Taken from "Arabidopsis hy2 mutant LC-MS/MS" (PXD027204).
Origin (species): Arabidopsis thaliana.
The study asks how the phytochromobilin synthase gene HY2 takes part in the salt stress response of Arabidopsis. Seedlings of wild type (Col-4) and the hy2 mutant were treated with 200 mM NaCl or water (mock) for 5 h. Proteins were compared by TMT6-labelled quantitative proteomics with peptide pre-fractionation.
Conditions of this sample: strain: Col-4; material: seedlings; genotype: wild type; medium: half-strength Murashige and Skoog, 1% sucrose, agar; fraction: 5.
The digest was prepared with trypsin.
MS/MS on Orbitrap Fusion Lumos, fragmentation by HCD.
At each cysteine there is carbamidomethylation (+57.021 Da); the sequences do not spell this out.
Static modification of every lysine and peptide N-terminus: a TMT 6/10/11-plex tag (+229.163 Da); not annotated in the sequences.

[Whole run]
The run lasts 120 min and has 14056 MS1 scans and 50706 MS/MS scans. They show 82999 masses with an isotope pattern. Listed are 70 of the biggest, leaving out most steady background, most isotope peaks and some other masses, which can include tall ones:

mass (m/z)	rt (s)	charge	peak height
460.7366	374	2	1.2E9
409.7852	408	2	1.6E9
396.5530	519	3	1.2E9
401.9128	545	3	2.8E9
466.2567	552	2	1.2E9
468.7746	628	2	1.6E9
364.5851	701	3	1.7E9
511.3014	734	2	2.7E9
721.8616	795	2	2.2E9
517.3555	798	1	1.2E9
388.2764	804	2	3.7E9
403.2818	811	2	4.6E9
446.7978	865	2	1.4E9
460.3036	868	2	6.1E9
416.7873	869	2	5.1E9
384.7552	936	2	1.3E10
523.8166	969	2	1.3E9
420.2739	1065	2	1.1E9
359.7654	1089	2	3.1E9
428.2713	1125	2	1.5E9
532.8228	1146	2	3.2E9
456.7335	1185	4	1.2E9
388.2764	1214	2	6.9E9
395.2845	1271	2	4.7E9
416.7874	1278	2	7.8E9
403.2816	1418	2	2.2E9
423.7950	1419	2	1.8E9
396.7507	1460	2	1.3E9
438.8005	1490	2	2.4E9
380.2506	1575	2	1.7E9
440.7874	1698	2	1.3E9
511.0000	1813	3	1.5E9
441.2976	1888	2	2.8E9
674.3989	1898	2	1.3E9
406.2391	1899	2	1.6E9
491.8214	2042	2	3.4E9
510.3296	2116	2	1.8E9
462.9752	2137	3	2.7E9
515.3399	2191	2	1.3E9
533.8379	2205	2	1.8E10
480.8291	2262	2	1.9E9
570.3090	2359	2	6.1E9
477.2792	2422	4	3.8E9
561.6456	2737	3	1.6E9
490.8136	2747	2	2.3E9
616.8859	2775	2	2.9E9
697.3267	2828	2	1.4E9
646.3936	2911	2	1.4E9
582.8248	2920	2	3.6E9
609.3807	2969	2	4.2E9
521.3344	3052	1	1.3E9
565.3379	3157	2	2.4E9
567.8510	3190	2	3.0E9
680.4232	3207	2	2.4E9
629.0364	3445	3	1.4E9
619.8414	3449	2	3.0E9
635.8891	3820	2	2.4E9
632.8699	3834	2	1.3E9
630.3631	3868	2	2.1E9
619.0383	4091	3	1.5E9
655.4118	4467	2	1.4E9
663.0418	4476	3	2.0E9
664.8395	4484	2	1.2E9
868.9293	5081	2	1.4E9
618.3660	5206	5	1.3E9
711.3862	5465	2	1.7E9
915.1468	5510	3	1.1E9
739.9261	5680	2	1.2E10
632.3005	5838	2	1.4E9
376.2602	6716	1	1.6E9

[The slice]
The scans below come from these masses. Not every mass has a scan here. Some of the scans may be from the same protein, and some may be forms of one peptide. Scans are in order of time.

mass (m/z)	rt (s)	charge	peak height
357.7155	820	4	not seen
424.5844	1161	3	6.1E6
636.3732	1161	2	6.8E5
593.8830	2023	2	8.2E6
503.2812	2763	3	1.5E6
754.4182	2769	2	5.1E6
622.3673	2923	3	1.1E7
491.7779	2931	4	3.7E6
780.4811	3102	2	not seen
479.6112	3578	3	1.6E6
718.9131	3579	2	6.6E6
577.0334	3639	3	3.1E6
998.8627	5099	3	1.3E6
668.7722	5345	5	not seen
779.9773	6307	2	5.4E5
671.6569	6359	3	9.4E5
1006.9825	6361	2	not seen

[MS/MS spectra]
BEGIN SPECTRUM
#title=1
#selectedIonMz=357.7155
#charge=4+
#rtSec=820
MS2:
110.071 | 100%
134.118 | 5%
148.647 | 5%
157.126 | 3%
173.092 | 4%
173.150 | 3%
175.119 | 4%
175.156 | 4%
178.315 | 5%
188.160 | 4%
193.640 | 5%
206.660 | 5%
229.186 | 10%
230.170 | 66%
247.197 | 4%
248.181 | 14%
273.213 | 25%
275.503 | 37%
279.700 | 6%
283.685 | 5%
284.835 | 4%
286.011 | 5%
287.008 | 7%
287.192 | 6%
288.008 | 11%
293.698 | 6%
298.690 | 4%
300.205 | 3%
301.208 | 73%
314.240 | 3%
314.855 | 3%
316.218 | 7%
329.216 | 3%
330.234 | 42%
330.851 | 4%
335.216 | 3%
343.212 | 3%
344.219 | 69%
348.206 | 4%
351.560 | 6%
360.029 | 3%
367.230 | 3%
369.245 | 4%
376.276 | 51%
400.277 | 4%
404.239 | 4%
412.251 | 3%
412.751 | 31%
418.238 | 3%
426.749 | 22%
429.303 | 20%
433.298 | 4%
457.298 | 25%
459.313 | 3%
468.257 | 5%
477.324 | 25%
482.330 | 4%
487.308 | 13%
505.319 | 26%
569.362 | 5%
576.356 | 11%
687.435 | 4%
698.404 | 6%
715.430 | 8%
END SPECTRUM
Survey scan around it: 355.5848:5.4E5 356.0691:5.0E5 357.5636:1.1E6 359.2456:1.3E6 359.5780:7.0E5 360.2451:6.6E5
Assignments: [(376.28, "y1 +K"), (505.32, "y2 +E"), (576.36, "y3 +A"), (193.64, "b1²⁺ +R"), (293.70, "b3²⁺ +IS"), (715.43, "b4 +E"), (426.75, "b5²⁺ +H"), (284.84, "b5³⁺"), (487.31, "y2-H2O"), (348.21, "y4-H2O²⁺"), (482.33, "b2-NH3"), (569.36, "b3-NH3"), (698.40, "b4-NH3"), (418.24, "b5-NH3²⁺"), (687.44, "a4"), (110.07, "H immonium"), (230.17, "tag ion")]
Plausible peptides:
1) RISEHAEK (0.99)

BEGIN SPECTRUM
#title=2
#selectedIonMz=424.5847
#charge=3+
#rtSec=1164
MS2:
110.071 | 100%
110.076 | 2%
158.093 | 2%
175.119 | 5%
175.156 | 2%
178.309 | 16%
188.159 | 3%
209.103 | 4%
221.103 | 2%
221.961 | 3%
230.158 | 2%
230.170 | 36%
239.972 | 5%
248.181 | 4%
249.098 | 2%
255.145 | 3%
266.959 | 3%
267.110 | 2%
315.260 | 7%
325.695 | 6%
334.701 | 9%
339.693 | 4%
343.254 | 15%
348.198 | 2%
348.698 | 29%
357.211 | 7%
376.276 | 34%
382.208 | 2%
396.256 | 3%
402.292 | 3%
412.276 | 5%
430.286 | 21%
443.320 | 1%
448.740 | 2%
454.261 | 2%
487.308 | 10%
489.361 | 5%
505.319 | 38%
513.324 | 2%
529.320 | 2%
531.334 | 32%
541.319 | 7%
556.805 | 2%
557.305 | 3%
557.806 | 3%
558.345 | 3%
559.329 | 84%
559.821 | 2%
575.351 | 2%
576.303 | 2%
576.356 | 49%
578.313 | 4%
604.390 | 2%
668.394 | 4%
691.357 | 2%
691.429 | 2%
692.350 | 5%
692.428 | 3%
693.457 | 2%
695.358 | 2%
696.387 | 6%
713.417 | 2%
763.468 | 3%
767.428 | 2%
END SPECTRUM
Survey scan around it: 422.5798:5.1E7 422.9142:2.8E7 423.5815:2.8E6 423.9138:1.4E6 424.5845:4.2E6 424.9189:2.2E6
Compared with scan 1, the neutral mass is about 156.10 Da lighter. The peaks in common include scan 1's y1, y2 and y3. Shifted by that mass, divided by the ion's charge: that scan's b4 to 559.33 (b3 here), b5²⁺ to 348.70 (b4²⁺ here).
Assignments: [(376.28, "y1 +K"), (505.32, "y2 +E"), (576.36, "y3 +A"), (713.42, "y4 +H"), (357.21, "y4²⁺"), (343.25, "b1 +I"), (430.29, "b2 +S"), (559.33, "b3 +E"), (696.39, "b4 +H"), (348.70, "b4²⁺"), (767.43, "b5 +A"), (448.74, "b6²⁺ +E"), (487.31, "y2-H2O"), (558.35, "y3-H2O"), (412.28, "b2-H2O"), (541.32, "b3-H2O"), (339.69, "b4-H2O²⁺"), (315.26, "a1"), (402.29, "a2"), (531.33, "a3"), (668.39, "a4"), (209.10, "HA internal"), (249.10, "EH-H2O internal"), (267.11, "EH internal"), (110.07, "H immonium"), (230.17, "tag ion")]
Plausible peptides:
1) ISEHAEK (0.99)

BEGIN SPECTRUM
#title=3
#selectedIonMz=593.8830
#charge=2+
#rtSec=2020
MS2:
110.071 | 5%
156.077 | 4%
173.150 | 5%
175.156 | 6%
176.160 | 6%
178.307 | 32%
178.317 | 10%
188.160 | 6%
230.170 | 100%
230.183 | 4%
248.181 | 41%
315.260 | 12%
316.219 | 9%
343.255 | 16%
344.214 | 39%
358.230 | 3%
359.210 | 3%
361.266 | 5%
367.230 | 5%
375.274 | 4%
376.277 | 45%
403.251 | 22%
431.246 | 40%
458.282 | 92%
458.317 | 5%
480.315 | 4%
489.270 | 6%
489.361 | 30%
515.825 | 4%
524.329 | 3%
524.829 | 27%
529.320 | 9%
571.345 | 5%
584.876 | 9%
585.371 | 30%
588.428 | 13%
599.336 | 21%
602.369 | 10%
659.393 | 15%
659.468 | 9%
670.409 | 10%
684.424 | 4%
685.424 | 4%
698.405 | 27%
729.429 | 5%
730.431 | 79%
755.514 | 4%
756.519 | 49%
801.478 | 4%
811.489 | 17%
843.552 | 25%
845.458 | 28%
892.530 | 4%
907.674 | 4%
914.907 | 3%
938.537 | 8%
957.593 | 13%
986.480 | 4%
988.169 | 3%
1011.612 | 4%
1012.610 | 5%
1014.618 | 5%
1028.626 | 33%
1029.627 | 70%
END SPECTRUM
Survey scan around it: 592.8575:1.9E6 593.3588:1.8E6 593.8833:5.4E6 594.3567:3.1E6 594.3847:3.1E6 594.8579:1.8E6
Assignments: [(376.28, "y1 +K"), (489.36, "y2 +L"), (588.43, "y3 +V"), (659.47, "y4 +A"), (756.52, "y5 +P"), (843.55, "y6 +S"), (344.21, "b1 +N"), (431.25, "b2 +S"), (599.34, "b4 +PA"), (698.41, "b5 +V"), (811.49, "b6 +L"), (316.22, "a1"), (403.25, "a2"), (571.35, "a4"), (670.41, "a5"), (584.88, "precursor-H2O²⁺"), (585.37, "precursor-NH3²⁺"), (230.17, "tag ion")]
Plausible peptides:
1) NSPAVLK (0.99)

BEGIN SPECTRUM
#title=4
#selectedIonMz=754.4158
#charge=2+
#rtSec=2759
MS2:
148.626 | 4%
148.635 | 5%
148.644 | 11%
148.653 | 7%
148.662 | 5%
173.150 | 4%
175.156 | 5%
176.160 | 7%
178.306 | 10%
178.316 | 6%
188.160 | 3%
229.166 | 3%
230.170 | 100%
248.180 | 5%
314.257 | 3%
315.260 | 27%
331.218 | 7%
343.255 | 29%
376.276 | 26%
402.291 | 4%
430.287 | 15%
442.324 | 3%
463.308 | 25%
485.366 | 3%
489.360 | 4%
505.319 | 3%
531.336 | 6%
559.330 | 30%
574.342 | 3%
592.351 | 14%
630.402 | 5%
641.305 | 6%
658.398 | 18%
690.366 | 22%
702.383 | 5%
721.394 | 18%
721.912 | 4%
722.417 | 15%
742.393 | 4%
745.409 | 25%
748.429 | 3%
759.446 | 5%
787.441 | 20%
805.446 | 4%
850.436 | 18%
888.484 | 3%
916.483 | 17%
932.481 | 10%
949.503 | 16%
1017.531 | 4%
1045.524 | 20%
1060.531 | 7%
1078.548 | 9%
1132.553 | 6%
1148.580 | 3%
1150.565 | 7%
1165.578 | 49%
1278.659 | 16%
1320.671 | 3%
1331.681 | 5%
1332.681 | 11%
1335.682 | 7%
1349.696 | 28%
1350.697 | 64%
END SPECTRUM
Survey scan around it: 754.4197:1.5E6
Assignments: [(376.28, "y1 +K"), (463.31, "y2 +S"), (592.35, "y3 +E"), (721.39, "y4 +E"), (850.44, "y5 +E"), (949.50, "y6 +V"), (1078.55, "y7 +E"), (1165.58, "y8 +S"), (343.26, "b1 +I"), (430.29, "b2 +S"), (559.33, "b3 +E"), (658.40, "b4 +V"), (787.44, "b5 +E"), (916.48, "b6 +E"), (1045.52, "b7 +E"), (1132.55, "b8 +S"), (574.34, "y3-H2O"), (932.48, "y6-NH3"), (1060.53, "y7-H2O"), (315.26, "a1"), (402.29, "a2"), (531.34, "a3"), (630.40, "a4"), (759.45, "a5"), (888.48, "a6"), (1017.53, "a7"), (745.41, "precursor-H2O²⁺"), (230.17, "tag ion")]
Plausible peptides:
1) ISEVEEESK (0.99)

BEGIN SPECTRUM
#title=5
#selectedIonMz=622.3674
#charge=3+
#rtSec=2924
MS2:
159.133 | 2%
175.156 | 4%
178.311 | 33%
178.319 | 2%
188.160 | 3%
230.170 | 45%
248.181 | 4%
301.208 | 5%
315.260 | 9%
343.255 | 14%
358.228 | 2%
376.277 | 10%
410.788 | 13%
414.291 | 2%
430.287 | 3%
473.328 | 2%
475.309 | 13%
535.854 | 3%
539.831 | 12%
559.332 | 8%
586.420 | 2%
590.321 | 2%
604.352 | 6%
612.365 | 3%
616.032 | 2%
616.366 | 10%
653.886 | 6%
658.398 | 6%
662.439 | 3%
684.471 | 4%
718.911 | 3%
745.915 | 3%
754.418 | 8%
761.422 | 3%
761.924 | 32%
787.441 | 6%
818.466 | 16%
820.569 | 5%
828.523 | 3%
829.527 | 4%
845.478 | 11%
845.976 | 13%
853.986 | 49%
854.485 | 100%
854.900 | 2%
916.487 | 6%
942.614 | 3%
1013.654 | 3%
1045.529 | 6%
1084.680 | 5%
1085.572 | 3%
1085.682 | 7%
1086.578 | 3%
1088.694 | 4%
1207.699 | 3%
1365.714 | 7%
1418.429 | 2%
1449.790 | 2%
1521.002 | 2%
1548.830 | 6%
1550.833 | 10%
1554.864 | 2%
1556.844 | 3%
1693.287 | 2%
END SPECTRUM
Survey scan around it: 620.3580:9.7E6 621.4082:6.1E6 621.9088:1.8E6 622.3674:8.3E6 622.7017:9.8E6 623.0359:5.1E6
Relative to scan 4, the neutral mass is about 357.26 Da heavier. Shared peaks include that scan's b1, b2, b3, b4, b5, b6, b7 and y1. Shifted by that mass: scan 4's y2 to 820.57 (y3 here), y5 to 1207.70 (y6 here).
Assignments: [(376.28, "y1 +K"), (820.57, "y3 +SK"), (410.79, "y3²⁺"), (475.31, "y4²⁺ +E"), (539.83, "y5²⁺ +E"), (1207.70, "y6 +E"), (604.35, "y6²⁺"), (653.89, "y7²⁺ +V"), (761.92, "y9²⁺ +SE"), (343.26, "b1 +I"), (430.29, "b2 +S"), (559.33, "b3 +E"), (658.40, "b4 +V"), (787.44, "b5 +E"), (916.49, "b6 +E"), (1045.53, "b7 +E"), (315.26, "a1"), (616.37, "precursor-H2O³⁺"), (230.17, "tag ion")]
Plausible peptides:
1) ISEVEEESKK (0.99)

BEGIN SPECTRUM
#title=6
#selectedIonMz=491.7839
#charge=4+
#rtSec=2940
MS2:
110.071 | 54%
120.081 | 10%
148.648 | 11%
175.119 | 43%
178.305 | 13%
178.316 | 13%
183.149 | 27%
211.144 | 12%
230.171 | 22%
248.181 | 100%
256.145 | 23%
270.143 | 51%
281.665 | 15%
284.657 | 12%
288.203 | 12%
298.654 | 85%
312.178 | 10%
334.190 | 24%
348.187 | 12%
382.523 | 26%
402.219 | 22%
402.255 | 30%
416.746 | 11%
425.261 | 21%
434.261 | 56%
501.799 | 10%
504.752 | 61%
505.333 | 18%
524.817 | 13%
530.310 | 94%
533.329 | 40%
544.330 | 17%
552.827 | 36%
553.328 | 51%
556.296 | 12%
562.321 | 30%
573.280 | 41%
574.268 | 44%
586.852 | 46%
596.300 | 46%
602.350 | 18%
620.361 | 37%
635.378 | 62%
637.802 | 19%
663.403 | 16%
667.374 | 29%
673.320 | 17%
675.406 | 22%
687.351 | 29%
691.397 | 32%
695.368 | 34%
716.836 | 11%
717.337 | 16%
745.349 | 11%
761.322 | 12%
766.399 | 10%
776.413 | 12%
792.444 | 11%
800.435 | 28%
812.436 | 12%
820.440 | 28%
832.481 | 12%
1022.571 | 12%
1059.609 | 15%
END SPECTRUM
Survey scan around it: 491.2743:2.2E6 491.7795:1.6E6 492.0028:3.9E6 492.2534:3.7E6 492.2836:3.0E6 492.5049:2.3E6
Assignments: -
Plausible peptides: no reliable match

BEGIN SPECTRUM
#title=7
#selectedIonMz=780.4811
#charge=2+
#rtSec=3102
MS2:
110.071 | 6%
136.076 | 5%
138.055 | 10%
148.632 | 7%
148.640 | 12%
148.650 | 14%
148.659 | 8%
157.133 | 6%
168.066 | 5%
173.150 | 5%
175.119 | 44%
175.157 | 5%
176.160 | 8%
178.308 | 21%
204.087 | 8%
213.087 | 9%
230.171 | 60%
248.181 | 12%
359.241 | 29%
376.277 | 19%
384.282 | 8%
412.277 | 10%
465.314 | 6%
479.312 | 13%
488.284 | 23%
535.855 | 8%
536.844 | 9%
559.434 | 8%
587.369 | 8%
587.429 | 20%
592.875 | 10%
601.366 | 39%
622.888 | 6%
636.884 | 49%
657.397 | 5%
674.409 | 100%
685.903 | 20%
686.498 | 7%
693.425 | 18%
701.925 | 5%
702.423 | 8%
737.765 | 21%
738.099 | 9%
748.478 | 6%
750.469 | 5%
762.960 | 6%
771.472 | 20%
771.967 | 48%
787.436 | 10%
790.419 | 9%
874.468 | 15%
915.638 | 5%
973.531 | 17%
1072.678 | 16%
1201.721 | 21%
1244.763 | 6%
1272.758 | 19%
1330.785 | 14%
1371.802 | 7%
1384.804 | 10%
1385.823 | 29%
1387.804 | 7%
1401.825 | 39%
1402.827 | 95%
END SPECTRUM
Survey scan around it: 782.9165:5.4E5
Assignments: [(175.12, "y1 +R"), (359.24, "y3 +AI"), (488.28, "y4 +E"), (787.44, "y7 +GLE"), (874.47, "y8 +S"), (973.53, "y9 +V"), (587.43, "b1 +K"), (686.50, "b2 +V"), (1072.68, "b6"), (536.84, "b6²⁺"), (1201.72, "b7 +E"), (601.37, "b7²⁺"), (1272.76, "b8 +A"), (636.88, "b8²⁺"), (693.43, "b9²⁺ +I"), (559.43, "a1"), (1244.76, "a8"), (771.47, "precursor-H2O²⁺"), (771.97, "precursor-NH3²⁺"), (230.17, "tag ion")]
Plausible peptides:
1) KVSGLEEAIR (0.99)

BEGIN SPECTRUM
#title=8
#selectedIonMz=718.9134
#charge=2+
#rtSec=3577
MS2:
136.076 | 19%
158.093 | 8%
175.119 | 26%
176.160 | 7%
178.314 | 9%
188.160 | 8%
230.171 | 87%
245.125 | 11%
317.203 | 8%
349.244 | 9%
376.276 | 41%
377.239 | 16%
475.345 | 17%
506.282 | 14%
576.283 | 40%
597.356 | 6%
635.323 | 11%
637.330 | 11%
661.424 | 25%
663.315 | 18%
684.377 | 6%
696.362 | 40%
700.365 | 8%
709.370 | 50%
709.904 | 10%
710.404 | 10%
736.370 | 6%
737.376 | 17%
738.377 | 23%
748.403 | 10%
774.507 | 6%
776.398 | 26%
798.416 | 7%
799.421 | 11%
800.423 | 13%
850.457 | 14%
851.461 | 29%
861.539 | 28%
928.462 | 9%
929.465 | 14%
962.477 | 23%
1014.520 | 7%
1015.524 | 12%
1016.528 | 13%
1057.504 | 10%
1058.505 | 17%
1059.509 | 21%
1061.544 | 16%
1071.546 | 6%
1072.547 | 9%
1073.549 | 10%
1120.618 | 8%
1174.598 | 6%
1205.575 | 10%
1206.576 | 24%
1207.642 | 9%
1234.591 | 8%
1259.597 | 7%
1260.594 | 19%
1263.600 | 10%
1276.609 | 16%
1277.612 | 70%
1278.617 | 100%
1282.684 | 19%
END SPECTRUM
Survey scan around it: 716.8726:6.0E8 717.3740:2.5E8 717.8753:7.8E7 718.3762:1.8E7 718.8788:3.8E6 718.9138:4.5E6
Assignments: [(376.28, "y1 +K"), (475.35, "y2 +V"), (661.42, "y3 +W"), (774.51, "y4 +I"), (861.54, "y5 +S"), (1120.62, "y8 +SGD"), (317.20, "b1 +S"), (576.28, "b4 +SGD"), (663.32, "b5 +S"), (776.40, "b6 +I"), (962.48, "b7 +W"), (1061.54, "b8 +V"), (635.32, "a5"), (748.40, "a6"), (709.90, "precursor-H2O²⁺"), (710.40, "precursor-NH3²⁺"), (230.17, "tag ion")]
Plausible peptides:
1) SSGDSIWVK (0.99)

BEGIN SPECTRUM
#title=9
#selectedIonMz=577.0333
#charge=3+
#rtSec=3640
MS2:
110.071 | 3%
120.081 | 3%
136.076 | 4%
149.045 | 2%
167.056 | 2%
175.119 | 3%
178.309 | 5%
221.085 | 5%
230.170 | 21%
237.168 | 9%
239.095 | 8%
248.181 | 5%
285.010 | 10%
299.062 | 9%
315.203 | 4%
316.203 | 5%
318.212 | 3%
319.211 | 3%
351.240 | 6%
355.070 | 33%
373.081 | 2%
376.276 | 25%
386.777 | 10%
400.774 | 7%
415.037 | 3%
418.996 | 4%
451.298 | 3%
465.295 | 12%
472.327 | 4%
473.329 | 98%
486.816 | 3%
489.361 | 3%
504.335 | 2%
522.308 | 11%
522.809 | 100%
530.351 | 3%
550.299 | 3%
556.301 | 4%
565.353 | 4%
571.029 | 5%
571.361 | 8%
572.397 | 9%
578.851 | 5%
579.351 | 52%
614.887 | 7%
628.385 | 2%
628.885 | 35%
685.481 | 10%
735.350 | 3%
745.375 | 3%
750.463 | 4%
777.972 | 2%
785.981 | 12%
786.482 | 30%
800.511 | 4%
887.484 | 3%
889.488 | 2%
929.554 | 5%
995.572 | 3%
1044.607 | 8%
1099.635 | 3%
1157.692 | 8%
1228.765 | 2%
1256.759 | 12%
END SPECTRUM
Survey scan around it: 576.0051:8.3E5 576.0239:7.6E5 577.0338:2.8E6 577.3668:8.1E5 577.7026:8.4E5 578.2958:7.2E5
Assignments: [(376.28, "y1 +K"), (473.33, "y2 +P"), (237.17, "y2²⁺"), (572.40, "y3 +V"), (685.48, "y4 +L"), (800.51, "y5 +D"), (929.55, "y6 +E"), (351.24, "b2²⁺ +KN"), (400.77, "b3²⁺ +V"), (465.30, "b4²⁺ +E"), (1044.61, "b5 +D"), (522.81, "b5²⁺"), (1157.69, "b6 +L"), (579.35, "b6²⁺"), (1256.76, "b7 +V"), (628.89, "b7²⁺"), (1228.77, "a7"), (571.03, "precursor-H2O³⁺"), (571.36, "precursor-NH3³⁺"), (230.17, "tag ion")]
Plausible peptides:
1) KNVEDLVPK (0.99)

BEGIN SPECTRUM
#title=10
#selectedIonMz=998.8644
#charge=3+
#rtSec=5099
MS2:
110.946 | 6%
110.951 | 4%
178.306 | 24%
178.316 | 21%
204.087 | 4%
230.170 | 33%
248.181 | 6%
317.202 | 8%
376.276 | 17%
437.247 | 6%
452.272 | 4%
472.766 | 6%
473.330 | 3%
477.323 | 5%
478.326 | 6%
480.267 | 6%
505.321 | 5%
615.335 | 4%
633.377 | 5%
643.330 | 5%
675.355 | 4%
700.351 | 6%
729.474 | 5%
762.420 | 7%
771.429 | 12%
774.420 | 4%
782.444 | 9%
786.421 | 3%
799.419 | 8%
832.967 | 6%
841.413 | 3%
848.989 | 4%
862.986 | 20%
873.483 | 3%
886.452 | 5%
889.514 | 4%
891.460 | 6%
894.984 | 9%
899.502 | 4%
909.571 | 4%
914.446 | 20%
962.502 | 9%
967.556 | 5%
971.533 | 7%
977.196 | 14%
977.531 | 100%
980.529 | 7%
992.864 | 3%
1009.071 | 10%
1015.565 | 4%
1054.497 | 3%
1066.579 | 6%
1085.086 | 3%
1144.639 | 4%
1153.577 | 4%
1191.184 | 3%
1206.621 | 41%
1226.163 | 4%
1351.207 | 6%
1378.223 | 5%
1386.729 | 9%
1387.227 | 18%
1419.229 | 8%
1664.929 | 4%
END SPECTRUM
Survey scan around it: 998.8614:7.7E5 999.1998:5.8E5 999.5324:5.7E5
Assignments: [(376.28, "y1 +K"), (505.32, "y2 +E"), (633.38, "y3 +Q"), (762.42, "y4 +E"), (891.46, "y5 +E"), (962.50, "y6 +A"), (1206.62, "y8 +PF"), (782.44, "y9²⁺ +K"), (1664.93, "y10 +T"), (832.97, "y10²⁺"), (889.51, "y11²⁺ +L"), (967.56, "y13²⁺ +GV"), (317.20, "b1 +S"), (480.27, "b2 +Y"), (643.33, "b3 +Y"), (700.35, "b4 +G"), (799.42, "b5 +V"), (914.45, "b6 +D"), (894.98, "b12²⁺"), (1153.58, "b9-CH4SO"), (452.27, "a2"), (615.34, "a3"), (771.43, "a5"), (886.45, "a6"), (977.53, "precursor-CH4SO³⁺"), (992.86, "precursor-H2O³⁺"), (230.17, "tag ion")]
Plausible peptides:
1) SYYGVDM[Oxidation]GVLTKPFAEEQEK (0.99)

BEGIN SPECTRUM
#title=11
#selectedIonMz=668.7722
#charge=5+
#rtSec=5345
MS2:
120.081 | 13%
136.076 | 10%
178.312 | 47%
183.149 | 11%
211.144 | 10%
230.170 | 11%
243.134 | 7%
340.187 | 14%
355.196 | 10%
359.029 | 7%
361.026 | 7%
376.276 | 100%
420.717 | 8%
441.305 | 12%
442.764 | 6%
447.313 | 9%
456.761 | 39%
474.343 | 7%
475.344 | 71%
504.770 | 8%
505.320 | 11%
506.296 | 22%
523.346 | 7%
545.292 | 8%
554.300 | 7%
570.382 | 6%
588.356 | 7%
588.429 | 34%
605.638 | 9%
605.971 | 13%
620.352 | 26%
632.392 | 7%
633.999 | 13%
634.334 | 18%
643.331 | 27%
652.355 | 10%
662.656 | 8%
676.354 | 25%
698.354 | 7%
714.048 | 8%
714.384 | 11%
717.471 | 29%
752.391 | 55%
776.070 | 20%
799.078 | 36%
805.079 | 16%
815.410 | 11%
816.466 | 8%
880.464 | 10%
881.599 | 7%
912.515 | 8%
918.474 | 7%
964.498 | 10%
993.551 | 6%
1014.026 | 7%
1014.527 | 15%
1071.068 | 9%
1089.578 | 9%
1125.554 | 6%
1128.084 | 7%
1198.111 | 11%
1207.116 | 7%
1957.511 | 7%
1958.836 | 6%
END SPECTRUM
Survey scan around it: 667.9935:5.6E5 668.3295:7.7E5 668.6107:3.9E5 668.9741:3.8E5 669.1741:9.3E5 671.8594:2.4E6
Assignments: [(376.28, "y1 +K"), (475.34, "y2 +V"), (588.43, "y3 +L"), (717.47, "y4 +E"), (355.20, "b4²⁺"), (420.72, "b5²⁺ +M"), (1125.55, "b8 +VAD"), (698.35, "b10²⁺ +NR"), (815.41, "b12²⁺ +PH"), (605.64, "b14³⁺ +QG"), (964.50, "b15²⁺ +L"), (643.33, "b15³⁺"), (1014.03, "b16²⁺ +V"), (676.35, "b16³⁺"), (714.05, "b17³⁺ +L"), (1128.08, "b18²⁺ +D"), (752.39, "b18³⁺"), (776.07, "b19³⁺ +A"), (1207.12, "b20²⁺ +S"), (805.08, "b20³⁺"), (1198.11, "b20-H2O²⁺"), (183.15, "PL-CO internal"), (211.14, "PL internal"), (243.13, "LE internal"), (340.19, "PLE internal"), (230.17, "tag ion"), (605.97, "b14³⁺ isotope"), (714.38, "b17³⁺ isotope"), (1014.53, "b16²⁺ isotope")]
Plausible peptides:
1) HDLNMVADNRPHQGLVLDASPLELVK (0.99)

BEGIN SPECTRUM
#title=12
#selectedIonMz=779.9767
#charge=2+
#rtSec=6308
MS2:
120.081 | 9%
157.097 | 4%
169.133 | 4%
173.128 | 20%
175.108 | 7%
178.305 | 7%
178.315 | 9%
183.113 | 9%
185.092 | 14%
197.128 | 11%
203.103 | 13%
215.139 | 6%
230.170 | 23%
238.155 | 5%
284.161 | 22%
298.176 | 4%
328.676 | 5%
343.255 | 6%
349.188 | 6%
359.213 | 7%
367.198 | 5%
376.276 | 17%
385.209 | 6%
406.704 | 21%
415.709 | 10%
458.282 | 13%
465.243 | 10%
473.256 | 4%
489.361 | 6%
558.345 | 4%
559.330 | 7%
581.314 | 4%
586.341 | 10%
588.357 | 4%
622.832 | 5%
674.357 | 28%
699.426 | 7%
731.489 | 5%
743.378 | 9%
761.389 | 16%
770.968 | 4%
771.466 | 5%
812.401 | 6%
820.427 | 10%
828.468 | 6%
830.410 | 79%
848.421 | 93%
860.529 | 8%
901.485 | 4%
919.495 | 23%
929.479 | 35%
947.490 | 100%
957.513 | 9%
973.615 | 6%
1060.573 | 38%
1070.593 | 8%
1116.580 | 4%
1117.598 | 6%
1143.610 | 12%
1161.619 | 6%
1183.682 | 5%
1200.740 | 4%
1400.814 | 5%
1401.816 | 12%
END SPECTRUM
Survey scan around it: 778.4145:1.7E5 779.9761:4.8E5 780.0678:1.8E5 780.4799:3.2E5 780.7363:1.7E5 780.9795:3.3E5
Assignments: [(376.28, "y1 +K"), (489.36, "y2 +L"), (731.49, "y4 +EL"), (860.53, "y5 +E"), (973.62, "y6 +I"), (1200.74, "y8 +NL"), (359.21, "b1 +E"), (473.26, "b2 +N"), (586.34, "b3 +L"), (699.43, "b4 +I"), (828.47, "b5 +E"), (957.51, "b6 +E"), (1070.59, "b7 +L"), (1183.68, "b8 +L"), (558.35, "a3"), (770.97, "precursor-H2O²⁺"), (771.47, "precursor-NH3²⁺"), (230.17, "tag ion")]
Plausible peptides:
1) ENLIEELLK (0.90)

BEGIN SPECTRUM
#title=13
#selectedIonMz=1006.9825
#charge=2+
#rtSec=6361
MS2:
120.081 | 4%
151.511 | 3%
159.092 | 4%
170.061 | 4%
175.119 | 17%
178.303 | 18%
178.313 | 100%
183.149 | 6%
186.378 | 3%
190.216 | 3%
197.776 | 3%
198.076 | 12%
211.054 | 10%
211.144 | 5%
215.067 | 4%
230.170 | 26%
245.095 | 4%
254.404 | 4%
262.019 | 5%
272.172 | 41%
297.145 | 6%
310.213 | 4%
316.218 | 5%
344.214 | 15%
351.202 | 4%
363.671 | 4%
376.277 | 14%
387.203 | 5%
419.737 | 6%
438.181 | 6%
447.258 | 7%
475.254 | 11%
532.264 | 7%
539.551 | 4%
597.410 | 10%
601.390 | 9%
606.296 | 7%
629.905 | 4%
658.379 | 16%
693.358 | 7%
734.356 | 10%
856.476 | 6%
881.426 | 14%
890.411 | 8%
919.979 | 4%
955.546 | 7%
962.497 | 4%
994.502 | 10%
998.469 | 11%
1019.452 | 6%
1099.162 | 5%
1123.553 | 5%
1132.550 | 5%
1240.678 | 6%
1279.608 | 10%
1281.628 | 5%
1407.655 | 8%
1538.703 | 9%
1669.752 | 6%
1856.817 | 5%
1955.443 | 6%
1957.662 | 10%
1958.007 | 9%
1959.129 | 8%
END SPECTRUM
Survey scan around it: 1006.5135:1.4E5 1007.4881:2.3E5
Assignments: [(175.12, "y1 +R"), (532.26, "y4 +NGW"), (890.41, "y8"), (1019.45, "y9 +E"), (1132.55, "y10 +L"), (1279.61, "y11 +F"), (1407.66, "y12 +Q"), (1538.70, "y13 +M"), (1669.75, "y14 +M"), (344.21, "b1 +N"), (475.25, "b2 +M"), (606.30, "b3 +M"), (734.36, "b4 +Q"), (881.43, "b5 +F"), (994.50, "b6 +L"), (1123.55, "b7 +E"), (1281.63, "b9 +AS"), (316.22, "a1"), (447.26, "a2"), (998.47, "precursor-NH3²⁺"), (120.08, "F immonium"), (159.09, "W immonium"), (230.17, "tag ion")]
Plausible peptides:
1) NMMQFLEASAENGWR (0.99)

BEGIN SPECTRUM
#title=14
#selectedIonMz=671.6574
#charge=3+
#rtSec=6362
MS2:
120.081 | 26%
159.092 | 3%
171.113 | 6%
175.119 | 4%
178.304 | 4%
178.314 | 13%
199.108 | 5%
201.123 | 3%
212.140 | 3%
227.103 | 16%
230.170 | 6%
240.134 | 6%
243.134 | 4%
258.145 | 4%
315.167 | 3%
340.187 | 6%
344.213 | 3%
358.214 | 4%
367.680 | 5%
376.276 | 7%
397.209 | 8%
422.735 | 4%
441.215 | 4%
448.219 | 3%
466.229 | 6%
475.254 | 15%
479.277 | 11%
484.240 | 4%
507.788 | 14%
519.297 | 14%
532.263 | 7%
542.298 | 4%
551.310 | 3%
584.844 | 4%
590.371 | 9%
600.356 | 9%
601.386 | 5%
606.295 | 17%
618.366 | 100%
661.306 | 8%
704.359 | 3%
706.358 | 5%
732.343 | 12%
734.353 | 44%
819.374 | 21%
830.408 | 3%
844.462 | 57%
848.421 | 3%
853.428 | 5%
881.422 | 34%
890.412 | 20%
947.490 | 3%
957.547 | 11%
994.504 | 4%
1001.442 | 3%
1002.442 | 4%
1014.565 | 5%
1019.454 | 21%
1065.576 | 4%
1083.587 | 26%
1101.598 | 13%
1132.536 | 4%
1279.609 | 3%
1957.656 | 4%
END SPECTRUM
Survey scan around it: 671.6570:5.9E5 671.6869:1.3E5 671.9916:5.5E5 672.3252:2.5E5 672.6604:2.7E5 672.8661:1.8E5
The same neutral mass as scan 13, at another charge and at about the same time. The peaks in common include scan 13's b5, b6, y1, y4, y8, y9, y10 and y11.
Assignments: [(175.12, "y1 +R"), (532.26, "y4 +NGW"), (661.31, "y5 +E"), (732.34, "y6 +A"), (819.37, "y7 +S"), (890.41, "y8 +A"), (1019.45, "y9 +E"), (1132.54, "y10 +L"), (1279.61, "y11 +F"), (344.21, "b1 +N"), (475.25, "b2 +M"), (606.30, "b3 +M"), (734.35, "b4 +Q"), (881.42, "b5 +F"), (994.50, "b6 +L"), (1001.44, "y9-H2O"), (706.36, "a4"), (853.43, "a5"), (120.08, "F immonium"), (159.09, "W immonium"), (230.17, "tag ion"), (1002.44, "y9-H2O isotope")]
Plausible peptides:
1) NMMQFLEASAENGWR (0.99)

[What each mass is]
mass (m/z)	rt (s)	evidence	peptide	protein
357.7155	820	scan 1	RISEHAEK	Methionine aminopeptidase (A0A7G2DUE0)
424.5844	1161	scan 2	ISEHAEK	Methionine aminopeptidase (A0A7G2DUE0)
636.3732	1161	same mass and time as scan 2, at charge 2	ISEHAEK	Methionine aminopeptidase (A0A7G2DUE0)
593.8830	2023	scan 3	NSPAVLK	Methionine aminopeptidase (A0A7G2DUE0) (or a close relative)
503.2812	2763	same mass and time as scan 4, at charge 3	ISEVEEESK	rRNA methyltransferase 1, mitochondrial (Q8W497)
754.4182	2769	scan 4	ISEVEEESK	rRNA methyltransferase 1, mitochondrial (Q8W497)
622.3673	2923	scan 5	ISEVEEESKK	rRNA methyltransferase 1, mitochondrial (Q8W497)
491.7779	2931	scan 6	unassigned	-
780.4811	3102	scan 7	KVSGLEEAIR	Methionine aminopeptidase (A0A7G2DUE0)
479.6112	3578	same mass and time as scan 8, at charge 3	SSGDSIWVK	rRNA methyltransferase 1, mitochondrial (Q8W497)
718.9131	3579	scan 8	SSGDSIWVK	rRNA methyltransferase 1, mitochondrial (Q8W497)
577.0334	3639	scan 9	KNVEDLVPK	DRP3B
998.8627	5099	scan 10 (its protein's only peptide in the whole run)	SYYGVDM[Oxidation]GVLTKPFAEEQEK	PRMT10 (rests on one peptide)
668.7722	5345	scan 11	HDLNMVADNRPHQGLVLDASPLELVK	rRNA methyltransferase 1, mitochondrial (Q8W497)
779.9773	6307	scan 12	ENLIEELLK	DRP3B
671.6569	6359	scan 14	NMMQFLEASAENGWR	rRNA methyltransferase 1, mitochondrial (Q8W497)
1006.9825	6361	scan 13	NMMQFLEASAENGWR	rRNA methyltransferase 1, mitochondrial (Q8W497)

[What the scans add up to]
- Scans 1, 2, 3 and 7: 4 peptides of Methionine aminopeptidase (AT9943_LOCUS1132, A0A7G2DUE0). These scans cover residues 63-72, 271-278 and 459-465 of its 618 residues. 1 of the peptides could also come from a close relative.
- Scans 4, 5, 8, 11, 13 and 14: 5 peptides of rRNA methyltransferase 1, mitochondrial (At2g19870, Q8W497). These scans cover residues 117-125, 180-189, 377-402 and 478-492 of its 589 residues.
- Scans 9 and 12: 2 peptides of Dynamin-related protein 3B (DRP3B, Q8LFT2). These scans cover residues 670-678 and 703-711 of its 780 residues.